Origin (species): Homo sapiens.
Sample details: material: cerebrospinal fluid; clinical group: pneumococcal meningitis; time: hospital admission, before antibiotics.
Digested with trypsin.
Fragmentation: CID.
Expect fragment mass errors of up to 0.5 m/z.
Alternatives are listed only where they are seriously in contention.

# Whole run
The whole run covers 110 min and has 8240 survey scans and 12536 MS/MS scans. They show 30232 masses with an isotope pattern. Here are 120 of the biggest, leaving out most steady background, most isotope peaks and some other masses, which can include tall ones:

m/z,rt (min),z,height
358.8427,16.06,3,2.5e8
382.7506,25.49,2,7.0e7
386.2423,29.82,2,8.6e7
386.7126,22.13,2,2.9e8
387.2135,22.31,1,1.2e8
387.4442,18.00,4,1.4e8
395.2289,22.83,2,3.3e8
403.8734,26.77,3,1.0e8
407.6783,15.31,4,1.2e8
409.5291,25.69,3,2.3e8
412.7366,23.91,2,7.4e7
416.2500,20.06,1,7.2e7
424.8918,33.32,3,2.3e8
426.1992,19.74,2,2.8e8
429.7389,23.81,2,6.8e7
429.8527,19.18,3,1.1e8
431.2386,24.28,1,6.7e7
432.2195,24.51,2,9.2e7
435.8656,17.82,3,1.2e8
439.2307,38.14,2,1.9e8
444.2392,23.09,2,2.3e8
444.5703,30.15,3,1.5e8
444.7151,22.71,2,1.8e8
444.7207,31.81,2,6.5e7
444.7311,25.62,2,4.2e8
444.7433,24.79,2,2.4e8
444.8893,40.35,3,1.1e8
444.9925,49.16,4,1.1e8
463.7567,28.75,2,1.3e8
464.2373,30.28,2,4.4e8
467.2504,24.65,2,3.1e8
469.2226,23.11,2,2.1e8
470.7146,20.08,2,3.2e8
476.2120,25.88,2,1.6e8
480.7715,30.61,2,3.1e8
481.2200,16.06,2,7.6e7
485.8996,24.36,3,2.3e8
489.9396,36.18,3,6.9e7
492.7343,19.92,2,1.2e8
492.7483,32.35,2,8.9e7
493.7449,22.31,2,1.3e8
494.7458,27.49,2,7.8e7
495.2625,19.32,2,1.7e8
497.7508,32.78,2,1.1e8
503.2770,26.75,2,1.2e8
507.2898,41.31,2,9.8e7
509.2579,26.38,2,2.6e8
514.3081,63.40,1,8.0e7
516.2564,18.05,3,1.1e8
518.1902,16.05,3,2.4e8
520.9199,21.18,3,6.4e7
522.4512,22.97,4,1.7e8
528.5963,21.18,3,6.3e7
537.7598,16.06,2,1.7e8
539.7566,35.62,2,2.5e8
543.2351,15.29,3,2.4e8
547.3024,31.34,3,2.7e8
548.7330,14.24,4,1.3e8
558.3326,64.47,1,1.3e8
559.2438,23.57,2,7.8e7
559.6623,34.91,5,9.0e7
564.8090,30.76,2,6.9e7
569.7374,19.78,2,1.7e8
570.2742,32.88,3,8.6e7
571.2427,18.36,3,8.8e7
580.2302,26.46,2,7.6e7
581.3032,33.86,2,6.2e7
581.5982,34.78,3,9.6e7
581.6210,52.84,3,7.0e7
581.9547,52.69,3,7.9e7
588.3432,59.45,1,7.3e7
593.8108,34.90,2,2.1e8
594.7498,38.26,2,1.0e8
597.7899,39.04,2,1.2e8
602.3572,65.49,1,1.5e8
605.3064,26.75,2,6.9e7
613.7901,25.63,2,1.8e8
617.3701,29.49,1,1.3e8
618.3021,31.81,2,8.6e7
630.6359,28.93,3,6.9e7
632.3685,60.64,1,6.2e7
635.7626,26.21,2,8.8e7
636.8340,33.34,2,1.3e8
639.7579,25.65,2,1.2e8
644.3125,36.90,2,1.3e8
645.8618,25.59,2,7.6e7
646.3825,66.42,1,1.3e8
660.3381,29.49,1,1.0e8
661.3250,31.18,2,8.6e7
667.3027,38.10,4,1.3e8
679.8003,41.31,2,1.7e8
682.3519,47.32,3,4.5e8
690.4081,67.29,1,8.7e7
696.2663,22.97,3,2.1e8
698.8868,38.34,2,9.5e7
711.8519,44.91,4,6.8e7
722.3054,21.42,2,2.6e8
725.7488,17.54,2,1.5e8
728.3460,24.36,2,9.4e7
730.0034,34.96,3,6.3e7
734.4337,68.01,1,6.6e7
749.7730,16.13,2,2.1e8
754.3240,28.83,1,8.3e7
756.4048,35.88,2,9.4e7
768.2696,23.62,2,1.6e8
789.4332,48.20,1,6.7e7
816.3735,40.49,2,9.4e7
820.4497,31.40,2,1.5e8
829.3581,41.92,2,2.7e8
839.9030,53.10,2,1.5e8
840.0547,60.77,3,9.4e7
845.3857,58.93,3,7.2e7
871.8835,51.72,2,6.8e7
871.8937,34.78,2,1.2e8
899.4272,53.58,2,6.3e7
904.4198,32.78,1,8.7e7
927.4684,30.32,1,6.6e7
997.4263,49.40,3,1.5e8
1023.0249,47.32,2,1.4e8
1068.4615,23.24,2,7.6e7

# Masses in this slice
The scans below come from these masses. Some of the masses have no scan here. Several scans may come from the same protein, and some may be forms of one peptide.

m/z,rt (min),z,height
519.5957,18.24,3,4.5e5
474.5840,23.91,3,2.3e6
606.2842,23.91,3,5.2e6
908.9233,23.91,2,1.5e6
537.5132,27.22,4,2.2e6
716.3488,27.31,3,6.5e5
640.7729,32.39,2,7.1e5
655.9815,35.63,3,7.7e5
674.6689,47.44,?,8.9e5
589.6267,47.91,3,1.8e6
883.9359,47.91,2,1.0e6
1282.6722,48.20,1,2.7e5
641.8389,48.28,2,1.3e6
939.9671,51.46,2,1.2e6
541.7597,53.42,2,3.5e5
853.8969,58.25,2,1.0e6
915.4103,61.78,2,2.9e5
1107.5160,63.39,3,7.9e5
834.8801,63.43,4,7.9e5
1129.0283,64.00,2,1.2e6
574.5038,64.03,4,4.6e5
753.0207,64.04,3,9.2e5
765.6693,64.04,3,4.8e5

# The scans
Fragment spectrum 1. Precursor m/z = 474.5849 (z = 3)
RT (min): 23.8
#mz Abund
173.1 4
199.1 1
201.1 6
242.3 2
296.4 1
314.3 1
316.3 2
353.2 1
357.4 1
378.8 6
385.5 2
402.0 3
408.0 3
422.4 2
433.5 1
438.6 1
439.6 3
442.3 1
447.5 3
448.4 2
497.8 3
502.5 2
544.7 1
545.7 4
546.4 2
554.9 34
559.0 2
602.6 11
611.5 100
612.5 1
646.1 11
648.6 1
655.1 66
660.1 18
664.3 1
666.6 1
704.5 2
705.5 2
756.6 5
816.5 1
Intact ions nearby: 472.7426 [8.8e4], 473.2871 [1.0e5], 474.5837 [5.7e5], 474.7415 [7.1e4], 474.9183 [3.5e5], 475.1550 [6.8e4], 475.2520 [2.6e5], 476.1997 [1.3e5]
Peptide matches: {"LSINTHPSQKPLS": "99%"}
What each peak is: 173.1 is a2, 378.8 is y7²⁺, 408.0 is y11³⁺, 447.5 is y8²⁺, 497.8 is y9²⁺, 554.9 is y10²⁺, 602.6 is b11²⁺ or y11-H2O²⁺, 611.5 is y11²⁺, 646.1 is y12-H2O²⁺, 655.1 is y12²⁺, 756.6 is y7

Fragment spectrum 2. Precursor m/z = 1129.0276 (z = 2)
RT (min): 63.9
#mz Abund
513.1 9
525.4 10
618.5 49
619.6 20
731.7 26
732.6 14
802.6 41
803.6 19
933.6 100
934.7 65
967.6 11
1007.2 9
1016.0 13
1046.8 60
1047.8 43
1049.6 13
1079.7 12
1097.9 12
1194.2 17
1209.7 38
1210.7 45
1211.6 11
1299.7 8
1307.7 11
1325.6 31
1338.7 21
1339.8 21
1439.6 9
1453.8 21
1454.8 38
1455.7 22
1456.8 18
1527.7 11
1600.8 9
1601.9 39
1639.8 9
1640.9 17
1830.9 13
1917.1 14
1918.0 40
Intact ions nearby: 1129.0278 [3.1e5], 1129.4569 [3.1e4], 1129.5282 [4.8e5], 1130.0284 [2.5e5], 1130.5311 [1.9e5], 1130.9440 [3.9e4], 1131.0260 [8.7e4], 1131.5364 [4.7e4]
Peptide matches: {"VQLSNDFDEYIMAIEQTIK": "99%"}
What each peak is: 525.4 is b5-NH3, 618.5 is y5, 619.6 is y5+i, 731.7 is y6, 732.6 is y6+i, 802.6 is y7, 803.6 is y7+i, 933.6 is y8, 934.7 is y8+i, 1016.0 is y17²⁺, 1046.8 is y9, 1047.8 is y9+i, 1079.7 is y18²⁺, 1209.7 is y10, 1307.7 is b11-NH3, 1338.7 is y11, 1339.8 is y11+i, 1453.8 is y12, 1455.7 is b12, 1456.8 is b12+i, 1600.8 is y13, 1639.8 is b14, 1917.1 is y16

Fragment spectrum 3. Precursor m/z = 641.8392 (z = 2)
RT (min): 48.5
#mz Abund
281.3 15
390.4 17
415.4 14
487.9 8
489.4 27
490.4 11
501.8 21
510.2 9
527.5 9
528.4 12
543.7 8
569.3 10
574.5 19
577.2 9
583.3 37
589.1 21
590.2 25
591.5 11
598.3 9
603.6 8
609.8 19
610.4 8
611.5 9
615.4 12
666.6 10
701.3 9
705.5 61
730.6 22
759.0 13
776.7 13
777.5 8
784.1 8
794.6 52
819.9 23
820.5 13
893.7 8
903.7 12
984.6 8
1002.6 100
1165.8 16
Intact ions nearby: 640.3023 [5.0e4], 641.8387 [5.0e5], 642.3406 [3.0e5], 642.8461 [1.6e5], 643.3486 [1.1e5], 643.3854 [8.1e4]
Peptide matches: {"LYLVQGTQVYV": "99%"}
What each peak is: 281.3 is y2, 390.4 is b3, 489.4 is b4, 591.5 is y5-H2O, 666.6 is y6, 794.6 is y7, 893.7 is y8, 903.7 is b8, 984.6 is b9-H2O, 1002.6 is b9, 1165.8 is b10

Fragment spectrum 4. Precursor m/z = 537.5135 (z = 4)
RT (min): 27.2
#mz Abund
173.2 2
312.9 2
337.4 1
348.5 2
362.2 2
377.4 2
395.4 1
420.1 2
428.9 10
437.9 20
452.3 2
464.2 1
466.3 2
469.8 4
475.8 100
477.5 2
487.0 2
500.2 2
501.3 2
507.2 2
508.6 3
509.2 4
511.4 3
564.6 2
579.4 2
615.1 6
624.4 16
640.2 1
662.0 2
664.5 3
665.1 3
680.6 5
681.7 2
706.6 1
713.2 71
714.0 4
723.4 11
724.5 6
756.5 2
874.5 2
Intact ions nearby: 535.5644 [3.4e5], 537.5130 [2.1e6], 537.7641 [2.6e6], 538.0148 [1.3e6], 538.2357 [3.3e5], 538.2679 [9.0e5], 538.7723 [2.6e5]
Peptide matches: {"HDAQGDVPVTVTVHDFPGKK": "90%"}
What each peak is: 452.3 is b4, 475.8 is y13³⁺, 509.2 is b5, 615.1 is y11²⁺, 624.4 is b6, 664.5 is y12²⁺, 713.2 is y13²⁺, 723.4 is b7, 724.5 is b7+i

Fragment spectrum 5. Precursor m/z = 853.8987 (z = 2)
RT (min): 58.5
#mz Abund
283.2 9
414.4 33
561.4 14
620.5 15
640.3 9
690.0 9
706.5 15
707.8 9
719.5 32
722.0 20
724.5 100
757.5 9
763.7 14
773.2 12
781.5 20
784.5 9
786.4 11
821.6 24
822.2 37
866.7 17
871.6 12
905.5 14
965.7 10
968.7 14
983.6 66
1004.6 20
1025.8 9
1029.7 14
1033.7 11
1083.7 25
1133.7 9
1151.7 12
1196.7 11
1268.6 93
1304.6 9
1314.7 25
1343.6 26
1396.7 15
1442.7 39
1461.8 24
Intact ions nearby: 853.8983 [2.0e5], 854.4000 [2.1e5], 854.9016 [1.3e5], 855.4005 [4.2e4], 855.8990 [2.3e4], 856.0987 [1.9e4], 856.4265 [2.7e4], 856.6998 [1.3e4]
Peptide matches: {"YFKPGMPFDLM[Oxidation]VFV": "99%"}
What each peak is: 283.2 is a2, 690.0 is y12-H2O²⁺, 706.5 is b6-H2O, 722.0 is b12²⁺, 724.5 is b6, 821.6 is b7, 965.7 is y8-H2O, 968.7 is b8, 983.6 is y8, 1083.7 is b9, 1196.7 is b10, 1268.6 is y11, 1343.6 is b11, 1396.7 is y12, 1442.7 is b12

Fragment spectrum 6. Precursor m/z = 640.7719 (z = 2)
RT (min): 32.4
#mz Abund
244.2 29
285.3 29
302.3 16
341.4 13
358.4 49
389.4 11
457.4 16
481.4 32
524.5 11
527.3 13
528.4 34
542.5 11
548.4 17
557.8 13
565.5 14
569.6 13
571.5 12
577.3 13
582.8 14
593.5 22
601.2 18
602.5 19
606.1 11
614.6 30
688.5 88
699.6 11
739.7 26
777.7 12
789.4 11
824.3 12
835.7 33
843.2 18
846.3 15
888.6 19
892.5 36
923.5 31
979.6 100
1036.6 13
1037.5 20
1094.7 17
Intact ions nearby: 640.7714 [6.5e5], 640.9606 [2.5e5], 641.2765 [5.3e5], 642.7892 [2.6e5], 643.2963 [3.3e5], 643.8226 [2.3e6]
Peptide matches: {"WDSGFC[Carbamidomethyl]AVNPK": "99%"}
What each peak is: 244.2 is y2, 302.3 is b2, 358.4 is y3, 389.4 is b3, 457.4 is y4, 481.4 is y9-H2O²⁺, 528.4 is y5, 688.5 is y6, 824.3 is b7, 835.7 is y7, 892.5 is y8, 923.5 is b8, 979.6 is y9, 1037.5 is b9, 1094.7 is y10

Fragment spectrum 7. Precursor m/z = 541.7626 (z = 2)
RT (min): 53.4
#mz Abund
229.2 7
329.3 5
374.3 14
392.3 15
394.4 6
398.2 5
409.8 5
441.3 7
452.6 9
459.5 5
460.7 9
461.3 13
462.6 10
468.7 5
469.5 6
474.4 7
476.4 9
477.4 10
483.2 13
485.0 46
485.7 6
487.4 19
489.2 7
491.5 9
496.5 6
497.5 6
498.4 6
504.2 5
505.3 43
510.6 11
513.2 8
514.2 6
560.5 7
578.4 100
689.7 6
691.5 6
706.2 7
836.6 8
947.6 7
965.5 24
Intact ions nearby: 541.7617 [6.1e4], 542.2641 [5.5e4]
Peptide matches: {"EYVLPSFEV": "99%"}
What each peak is: 229.2 is y2-H2O, 374.3 is b3-H2O, 392.3 is b3, 394.4 is y3, 477.4 is a4, 487.4 is b4-H2O, 505.3 is b4, 578.4 is y5, 691.5 is y6, 836.6 is b7, 947.6 is b8-H2O, 965.5 is b8

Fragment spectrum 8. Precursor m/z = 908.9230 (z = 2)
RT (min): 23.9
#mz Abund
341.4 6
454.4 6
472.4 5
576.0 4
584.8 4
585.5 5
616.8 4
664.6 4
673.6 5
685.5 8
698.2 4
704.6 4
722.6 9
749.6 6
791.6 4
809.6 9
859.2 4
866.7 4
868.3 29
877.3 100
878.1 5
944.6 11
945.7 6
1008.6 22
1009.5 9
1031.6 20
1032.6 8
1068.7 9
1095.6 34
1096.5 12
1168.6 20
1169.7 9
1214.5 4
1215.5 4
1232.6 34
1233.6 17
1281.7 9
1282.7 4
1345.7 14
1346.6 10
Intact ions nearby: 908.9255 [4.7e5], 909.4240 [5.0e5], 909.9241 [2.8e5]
Peptide matches: {"SATVILHSGSDM[Oxidation]VQAER": "90%"}
What each peak is: 341.4 is b4-H2O, 454.4 is b5-H2O, 472.4 is b5, 585.5 is b6, 616.8 is y11²⁺, 673.6 is y12²⁺, 704.6 is b7-H2O, 722.6 is b7, 749.6 is y6, 791.6 is b8-H2O, 809.6 is b8, 866.7 is b9, 1008.6 is y9, 1009.5 is y9+i, 1068.7 is b11, 1095.6 is y10, 1096.5 is y10+i, 1214.5 is y11-H2O, 1215.5 is y11-H2O+i, 1232.6 is y11, 1233.6 is y11+i, 1345.7 is y12, 1346.6 is y12+i

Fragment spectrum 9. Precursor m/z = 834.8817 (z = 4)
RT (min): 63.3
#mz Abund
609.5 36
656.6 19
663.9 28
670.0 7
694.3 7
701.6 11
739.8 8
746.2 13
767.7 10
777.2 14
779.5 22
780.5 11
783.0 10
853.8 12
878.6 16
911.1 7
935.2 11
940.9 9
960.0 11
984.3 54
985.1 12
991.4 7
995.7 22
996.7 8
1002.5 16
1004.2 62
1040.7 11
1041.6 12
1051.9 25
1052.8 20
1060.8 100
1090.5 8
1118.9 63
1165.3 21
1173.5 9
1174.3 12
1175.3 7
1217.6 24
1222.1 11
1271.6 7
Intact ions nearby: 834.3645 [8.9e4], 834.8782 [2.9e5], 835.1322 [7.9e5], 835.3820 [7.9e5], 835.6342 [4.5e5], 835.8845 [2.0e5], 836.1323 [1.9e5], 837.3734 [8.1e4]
Peptide matches: {"QDSLSSQNQLGVLPLSWDIPELVNM[Oxidation]GQWK with a calcium ion in place of two protons (+37.947 Da) (unlocalised)": "40%", "another sequence or form": "60%"}
What each peak is: 609.5 is y10²⁺, 746.2 is b7, 779.5 is y6, 780.5 is y6+i, 878.6 is y7, 984.3 is y16²⁺, 991.4 is y8, 1004.2 is b18²⁺, 1040.7 is y17²⁺, 1060.8 is b19²⁺, 1090.5 is y18²⁺, 1118.9 is y19²⁺, 1173.5 is b21²⁺, 1217.6 is y10

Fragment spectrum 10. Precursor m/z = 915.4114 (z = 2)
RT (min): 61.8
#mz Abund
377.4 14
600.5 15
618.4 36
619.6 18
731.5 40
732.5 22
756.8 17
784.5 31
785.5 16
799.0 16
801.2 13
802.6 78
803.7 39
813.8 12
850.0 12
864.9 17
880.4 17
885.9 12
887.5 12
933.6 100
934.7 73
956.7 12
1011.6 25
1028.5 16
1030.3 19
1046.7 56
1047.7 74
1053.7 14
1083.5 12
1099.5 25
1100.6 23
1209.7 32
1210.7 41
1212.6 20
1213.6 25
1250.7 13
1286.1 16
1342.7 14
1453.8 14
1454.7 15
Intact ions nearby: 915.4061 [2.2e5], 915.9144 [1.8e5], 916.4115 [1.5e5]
Compared with scan 2, this peptide measures about 427.23 Da lighter. The peaks in common include scan 2's y5, y6, y7, y8, y9, y10 and y12. Moved by the same mass: that scan's b12 to 1028.5 (b8 here), b14 to 1212.6 (b10 here).
Peptide matches: {"NDFDEYIMAIEQTIK": "99%"}
What each peak is: 377.4 is b3, 600.5 is y5-H2O, 618.4 is y5, 619.6 is y5+i, 731.5 is y6, 732.5 is y6+i, 784.5 is b6, 801.2 is y13²⁺, 802.6 is y7, 803.7 is y7+i, 880.4 is b7-NH3, 933.6 is y8, 934.7 is y8+i, 1028.5 is b8, 1046.7 is y9, 1099.5 is b9, 1209.7 is y10, 1212.6 is b10, 1453.8 is y12, 1454.7 is y12+i

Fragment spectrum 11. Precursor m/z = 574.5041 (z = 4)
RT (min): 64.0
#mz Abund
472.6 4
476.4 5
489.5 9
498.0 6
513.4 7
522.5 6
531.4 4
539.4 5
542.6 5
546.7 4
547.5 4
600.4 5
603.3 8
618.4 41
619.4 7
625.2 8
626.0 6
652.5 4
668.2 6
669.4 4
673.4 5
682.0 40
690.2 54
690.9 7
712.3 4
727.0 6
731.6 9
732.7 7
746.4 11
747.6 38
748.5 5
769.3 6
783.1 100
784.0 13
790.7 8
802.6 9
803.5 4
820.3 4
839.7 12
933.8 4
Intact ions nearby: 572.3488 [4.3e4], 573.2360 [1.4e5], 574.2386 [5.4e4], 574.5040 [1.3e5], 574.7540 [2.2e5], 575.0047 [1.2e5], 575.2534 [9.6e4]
Against scan 2, this peptide measures about 37.95 Da heavier. Recurring here: scan 2's y5, y6 and y7.
Peptide matches: {"VQLSNDFDEYIMAIEQTIK with a calcium ion in place of two protons (+37.947 Da); the site is not settled": "90%"}
What each peak is: 489.5 is y4, 542.6 is b5, 600.4 is y5-H2O, 618.4 is y5, 619.4 is y5+i, 625.2 is b10²⁺, 682.0 is b11²⁺, 731.6 is y6, 746.4 is y12²⁺, 747.6 is b12²⁺, 783.1 is b13²⁺, 802.6 is y7, 803.5 is y7+i, 839.7 is b14²⁺

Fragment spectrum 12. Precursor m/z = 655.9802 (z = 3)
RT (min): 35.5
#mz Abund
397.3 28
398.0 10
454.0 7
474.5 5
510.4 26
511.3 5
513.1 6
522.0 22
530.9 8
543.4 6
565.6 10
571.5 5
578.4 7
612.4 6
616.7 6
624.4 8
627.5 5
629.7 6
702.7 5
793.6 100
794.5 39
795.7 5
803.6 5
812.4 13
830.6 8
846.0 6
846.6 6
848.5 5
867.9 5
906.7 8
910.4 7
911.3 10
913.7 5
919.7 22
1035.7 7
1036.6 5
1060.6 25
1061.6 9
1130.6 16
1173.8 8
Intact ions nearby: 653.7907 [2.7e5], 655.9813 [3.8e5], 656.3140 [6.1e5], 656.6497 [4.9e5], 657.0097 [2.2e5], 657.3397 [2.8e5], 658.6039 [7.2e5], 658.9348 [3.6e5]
Peptide matches: {"KSGAQATWTELPWPHEK": "99%"}
What each peak is: 397.3 is y6²⁺, 454.0 is y7²⁺, 510.4 is y4, 511.3 is y4+i, 522.0 is b10-H2O²⁺, 530.9 is b10²⁺, 543.4 is b6, 565.6 is y14³⁺, 793.6 is y6, 794.5 is y6+i, 830.6 is b8, 846.0 is b15²⁺, 906.7 is y7, 919.7 is y16²⁺, 1035.7 is y8, 1036.6 is y8+i, 1060.6 is b10, 1061.6 is b10+i, 1173.8 is b11

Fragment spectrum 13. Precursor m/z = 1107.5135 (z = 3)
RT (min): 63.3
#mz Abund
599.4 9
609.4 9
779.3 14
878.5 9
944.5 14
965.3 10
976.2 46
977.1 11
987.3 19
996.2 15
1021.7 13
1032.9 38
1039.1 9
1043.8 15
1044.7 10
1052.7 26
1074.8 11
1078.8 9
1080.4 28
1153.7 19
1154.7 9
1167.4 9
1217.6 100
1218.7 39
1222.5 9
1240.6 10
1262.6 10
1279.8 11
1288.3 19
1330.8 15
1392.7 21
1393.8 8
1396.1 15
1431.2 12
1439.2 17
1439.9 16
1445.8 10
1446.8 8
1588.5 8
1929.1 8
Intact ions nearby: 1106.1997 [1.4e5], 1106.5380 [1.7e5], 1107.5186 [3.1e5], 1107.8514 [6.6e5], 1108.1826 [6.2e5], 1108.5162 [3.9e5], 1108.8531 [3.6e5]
Peptide matches: no reliable match

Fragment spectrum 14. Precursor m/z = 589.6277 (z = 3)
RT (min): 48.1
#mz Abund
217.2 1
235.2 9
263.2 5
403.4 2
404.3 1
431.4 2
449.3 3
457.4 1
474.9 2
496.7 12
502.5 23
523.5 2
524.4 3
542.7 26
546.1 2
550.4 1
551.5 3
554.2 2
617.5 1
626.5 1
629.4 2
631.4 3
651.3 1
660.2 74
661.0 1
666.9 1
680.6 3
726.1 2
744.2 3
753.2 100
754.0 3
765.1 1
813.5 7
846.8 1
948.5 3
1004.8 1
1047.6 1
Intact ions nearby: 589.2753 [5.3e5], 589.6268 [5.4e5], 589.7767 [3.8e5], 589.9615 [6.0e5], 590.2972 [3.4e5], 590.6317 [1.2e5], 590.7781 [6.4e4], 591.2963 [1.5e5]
Peptide matches: {"DFWGEKPNLSYIIGK": "90%"}
What each peak is: 235.2 is a2, 263.2 is b2, 449.3 is b3, 496.7 is y13-H2O³⁺ or y13-NH3³⁺, 502.5 is y13³⁺, 551.5 is y14³⁺, 631.4 is y11²⁺, 660.2 is y12²⁺, 680.6 is y6, 744.2 is y13-H2O²⁺, 753.2 is y13²⁺

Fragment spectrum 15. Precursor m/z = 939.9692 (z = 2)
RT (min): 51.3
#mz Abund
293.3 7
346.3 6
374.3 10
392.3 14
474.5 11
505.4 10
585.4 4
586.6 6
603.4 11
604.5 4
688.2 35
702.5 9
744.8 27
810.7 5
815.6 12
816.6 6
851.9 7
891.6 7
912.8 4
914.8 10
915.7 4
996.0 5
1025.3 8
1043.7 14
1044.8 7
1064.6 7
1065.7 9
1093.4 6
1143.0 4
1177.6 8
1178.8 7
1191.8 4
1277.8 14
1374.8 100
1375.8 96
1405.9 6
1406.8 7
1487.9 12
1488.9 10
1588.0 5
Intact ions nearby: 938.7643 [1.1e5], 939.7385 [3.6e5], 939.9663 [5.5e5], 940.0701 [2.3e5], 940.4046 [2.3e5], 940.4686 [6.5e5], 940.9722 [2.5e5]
Against scan 7, this peptide measures about 796.41 Da heavier. The peaks in common include scan 7's b3 and b4. Moved by the same mass: scan 7's y5 to 1374.8 (y12 here), y6 to 1487.9 (y13 here).
Peptide matches: {"EYVLPSFEVIVEPTEK": "99%"}
What each peak is: 293.3 is b2, 374.3 is b3-H2O, 392.3 is b3, 474.5 is y4, 505.4 is b4, 586.6 is y5-NH3, 603.4 is y5, 604.5 is y5+i, 688.2 is y12²⁺, 702.5 is y6, 744.8 is y13²⁺, 815.6 is y7, 816.6 is y7+i, 914.8 is y8, 915.7 is y8+i, 1043.7 is y9, 1044.8 is y9+i, 1064.6 is b9, 1177.6 is b10, 1178.8 is b10+i, 1277.8 is y11, 1374.8 is y12, 1375.8 is y12+i, 1405.9 is b12, 1487.9 is y13, 1488.9 is y13+i

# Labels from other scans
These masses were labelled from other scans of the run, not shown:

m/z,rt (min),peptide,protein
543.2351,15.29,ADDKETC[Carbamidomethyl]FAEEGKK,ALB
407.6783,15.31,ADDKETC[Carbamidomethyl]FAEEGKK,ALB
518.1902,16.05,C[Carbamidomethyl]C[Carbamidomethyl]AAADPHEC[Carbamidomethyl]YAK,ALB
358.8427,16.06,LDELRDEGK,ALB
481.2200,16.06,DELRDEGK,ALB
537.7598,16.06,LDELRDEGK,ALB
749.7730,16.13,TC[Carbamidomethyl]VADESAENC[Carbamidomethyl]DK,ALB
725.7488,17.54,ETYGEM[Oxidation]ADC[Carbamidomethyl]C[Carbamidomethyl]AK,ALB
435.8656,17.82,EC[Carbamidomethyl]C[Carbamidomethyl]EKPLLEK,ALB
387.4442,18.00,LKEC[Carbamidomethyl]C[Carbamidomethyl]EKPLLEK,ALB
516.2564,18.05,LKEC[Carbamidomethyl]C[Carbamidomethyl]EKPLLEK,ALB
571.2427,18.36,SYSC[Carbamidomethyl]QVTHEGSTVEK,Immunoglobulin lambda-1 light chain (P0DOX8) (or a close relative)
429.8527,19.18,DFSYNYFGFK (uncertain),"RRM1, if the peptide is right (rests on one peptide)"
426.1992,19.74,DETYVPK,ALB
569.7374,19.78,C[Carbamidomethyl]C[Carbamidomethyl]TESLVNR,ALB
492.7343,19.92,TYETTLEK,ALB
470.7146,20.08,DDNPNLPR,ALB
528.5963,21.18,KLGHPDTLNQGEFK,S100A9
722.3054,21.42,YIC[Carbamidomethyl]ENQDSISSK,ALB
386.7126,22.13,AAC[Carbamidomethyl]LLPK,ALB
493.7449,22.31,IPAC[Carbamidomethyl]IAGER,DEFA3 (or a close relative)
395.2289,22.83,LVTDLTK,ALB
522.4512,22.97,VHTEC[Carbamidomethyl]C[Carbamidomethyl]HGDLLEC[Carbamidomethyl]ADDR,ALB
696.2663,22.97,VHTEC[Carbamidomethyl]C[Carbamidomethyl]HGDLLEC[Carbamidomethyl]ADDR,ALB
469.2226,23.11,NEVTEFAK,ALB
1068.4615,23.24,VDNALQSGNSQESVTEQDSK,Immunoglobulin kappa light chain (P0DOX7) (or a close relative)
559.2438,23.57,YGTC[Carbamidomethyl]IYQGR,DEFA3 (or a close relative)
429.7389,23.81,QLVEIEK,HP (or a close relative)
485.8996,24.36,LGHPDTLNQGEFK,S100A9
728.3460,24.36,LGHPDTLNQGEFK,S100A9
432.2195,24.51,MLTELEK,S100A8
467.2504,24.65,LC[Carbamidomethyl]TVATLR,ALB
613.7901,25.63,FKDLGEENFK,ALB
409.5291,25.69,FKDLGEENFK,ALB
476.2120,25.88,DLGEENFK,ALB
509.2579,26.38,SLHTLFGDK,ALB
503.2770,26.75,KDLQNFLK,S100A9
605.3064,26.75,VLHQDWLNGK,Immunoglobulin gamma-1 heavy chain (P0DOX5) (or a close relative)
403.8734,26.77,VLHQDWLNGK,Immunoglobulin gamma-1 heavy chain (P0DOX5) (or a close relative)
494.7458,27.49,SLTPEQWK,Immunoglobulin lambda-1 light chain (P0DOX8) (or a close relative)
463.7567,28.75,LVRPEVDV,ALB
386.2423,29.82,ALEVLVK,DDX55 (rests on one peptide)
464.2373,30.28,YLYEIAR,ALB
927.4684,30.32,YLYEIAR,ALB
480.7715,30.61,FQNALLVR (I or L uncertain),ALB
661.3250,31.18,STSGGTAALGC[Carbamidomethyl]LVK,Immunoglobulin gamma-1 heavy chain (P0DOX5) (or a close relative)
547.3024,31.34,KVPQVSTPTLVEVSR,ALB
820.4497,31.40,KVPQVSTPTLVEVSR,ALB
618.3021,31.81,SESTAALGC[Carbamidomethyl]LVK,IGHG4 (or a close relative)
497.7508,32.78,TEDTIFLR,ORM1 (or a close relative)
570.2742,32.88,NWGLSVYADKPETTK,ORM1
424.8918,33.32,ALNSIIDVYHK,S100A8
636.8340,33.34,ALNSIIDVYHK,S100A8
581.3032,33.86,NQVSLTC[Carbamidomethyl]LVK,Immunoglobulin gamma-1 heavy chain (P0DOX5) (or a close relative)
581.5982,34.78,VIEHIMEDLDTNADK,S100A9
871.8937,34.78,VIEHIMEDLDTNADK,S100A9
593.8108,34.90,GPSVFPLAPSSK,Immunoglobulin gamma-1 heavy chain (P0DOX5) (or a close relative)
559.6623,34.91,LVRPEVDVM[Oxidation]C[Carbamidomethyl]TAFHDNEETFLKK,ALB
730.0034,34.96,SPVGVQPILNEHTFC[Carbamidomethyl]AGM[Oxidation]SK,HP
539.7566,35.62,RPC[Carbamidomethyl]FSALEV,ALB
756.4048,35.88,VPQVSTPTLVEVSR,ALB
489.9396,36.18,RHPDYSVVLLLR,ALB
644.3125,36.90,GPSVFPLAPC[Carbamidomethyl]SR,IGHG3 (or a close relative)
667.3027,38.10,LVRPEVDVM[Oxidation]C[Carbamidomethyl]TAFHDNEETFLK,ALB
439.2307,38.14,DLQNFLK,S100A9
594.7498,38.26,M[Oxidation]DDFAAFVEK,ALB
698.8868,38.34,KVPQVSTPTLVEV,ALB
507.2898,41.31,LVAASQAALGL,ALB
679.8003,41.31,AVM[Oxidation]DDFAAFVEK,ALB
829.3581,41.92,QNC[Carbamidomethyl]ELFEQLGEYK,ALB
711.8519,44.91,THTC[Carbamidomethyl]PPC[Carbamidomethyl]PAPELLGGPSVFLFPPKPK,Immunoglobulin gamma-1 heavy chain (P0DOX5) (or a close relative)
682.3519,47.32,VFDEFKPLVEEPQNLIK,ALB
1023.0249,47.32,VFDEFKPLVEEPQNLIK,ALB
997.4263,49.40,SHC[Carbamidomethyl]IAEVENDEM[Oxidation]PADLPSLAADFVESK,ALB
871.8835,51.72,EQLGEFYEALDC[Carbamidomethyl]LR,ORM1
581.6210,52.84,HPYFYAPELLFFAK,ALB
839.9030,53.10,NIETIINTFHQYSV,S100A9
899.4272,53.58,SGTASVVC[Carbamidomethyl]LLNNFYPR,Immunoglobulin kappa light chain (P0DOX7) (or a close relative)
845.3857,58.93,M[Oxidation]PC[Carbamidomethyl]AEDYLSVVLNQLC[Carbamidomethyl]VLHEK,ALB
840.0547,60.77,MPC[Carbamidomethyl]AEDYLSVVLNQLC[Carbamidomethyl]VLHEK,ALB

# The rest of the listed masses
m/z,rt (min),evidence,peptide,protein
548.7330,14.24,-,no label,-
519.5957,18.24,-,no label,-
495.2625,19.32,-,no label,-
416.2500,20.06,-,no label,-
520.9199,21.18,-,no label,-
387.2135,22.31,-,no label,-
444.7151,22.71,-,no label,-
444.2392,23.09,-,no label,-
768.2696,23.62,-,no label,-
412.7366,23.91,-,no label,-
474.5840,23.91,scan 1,LSINTHPSQKPLS,C3
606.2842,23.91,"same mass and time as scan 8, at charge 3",SATVILHSGSDM[Oxidation]VQAER,C3
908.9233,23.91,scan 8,SATVILHSGSDM[Oxidation]VQAER,C3
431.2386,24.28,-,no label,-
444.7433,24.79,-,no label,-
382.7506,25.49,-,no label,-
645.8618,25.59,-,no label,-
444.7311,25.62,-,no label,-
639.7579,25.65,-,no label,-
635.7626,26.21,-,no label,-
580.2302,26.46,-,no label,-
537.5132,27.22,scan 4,HDAQGDVPVTVTVHDFPGKK,C3
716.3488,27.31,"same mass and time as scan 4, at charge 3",HDAQGDVPVTVTVHDFPGKK,C3
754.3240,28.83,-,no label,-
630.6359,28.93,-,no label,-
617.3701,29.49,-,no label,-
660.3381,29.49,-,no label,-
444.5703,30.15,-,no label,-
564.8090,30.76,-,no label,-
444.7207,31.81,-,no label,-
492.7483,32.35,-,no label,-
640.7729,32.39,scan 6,WDSGFC[Carbamidomethyl]AVNPK,CORO1A
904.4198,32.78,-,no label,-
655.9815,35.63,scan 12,KSGAQATWTELPWPHEK,HPX
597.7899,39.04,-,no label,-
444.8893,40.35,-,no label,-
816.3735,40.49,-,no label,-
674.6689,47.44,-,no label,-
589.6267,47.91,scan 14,DFWGEKPNLSYIIGK,C3
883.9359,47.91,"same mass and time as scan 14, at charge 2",DFWGEKPNLSYIIGK,C3
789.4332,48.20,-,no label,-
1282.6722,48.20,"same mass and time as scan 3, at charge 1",LYLVQGTQVYV,HPX
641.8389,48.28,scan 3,LYLVQGTQVYV,HPX
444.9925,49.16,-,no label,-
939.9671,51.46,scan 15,EYVLPSFEVIVEPTEK,C3
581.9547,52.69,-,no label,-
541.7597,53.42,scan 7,EYVLPSFEV,C3
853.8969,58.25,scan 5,YFKPGMPFDLM[Oxidation]VFV,C3
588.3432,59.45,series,"probably a PEG-type polymer or detergent, one of a series 44.026 Da apart in neutral mass",-
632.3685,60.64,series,"probably a PEG-type polymer or detergent, one of a series 44.026 Da apart in neutral mass",-
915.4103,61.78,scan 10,NDFDEYIMAIEQTIK,C3
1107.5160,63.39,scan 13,no label,-
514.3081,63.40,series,"probably a PEG-type polymer or detergent, one of a series 44.026 Da apart in neutral mass",-
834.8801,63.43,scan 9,"QDSLSSQNQLGVLPLSWDIPELVNM[Oxidation]GQWK plus a calcium ion in place of two protons (+37.947 Da), site not determined (only a guess)","C3, if the peptide is right"
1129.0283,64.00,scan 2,VQLSNDFDEYIMAIEQTIK,C3
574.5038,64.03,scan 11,VQLSNDFDEYIMAIEQTIK with a calcium ion in place of two protons (+37.947 Da); the site is not settled,C3
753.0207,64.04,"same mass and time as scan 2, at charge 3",VQLSNDFDEYIMAIEQTIK,C3
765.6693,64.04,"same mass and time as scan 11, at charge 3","VQLSNDFDEYIMAIEQTIK, carrying a calcium ion in place of two protons (+37.947 Da) at an undetermined site",C3
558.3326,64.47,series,"probably a PEG-type polymer or detergent, one of a series 44.026 Da apart in neutral mass",-
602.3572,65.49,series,"probably a PEG-type polymer or detergent, one of a series 44.026 Da apart in neutral mass",-
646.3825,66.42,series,"probably a PEG-type polymer or detergent, one of a series 44.026 Da apart in neutral mass",-
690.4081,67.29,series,"probably a PEG-type polymer or detergent, one of a series 44.026 Da apart in neutral mass",-
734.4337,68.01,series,"probably a PEG-type polymer or detergent, one of a series 44.026 Da apart in neutral mass",-

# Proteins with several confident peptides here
- Scans 1, 2, 4, 5, 7, 8, 10, 11, 14 and 15: 9 peptides of Complement C3 (C3, P01024). These scans cover residues 47-66, 226-241, 327-343, 363-376, 409-421, 1552-1570 and 1610-1624 of its 1663 residues. Scan 9 may belong here too.
- Scans 3 and 12: 2 peptides of Hemopexin (HPX, P02790). These scans cover residues 318-328 and 386-402 of its 462 residues.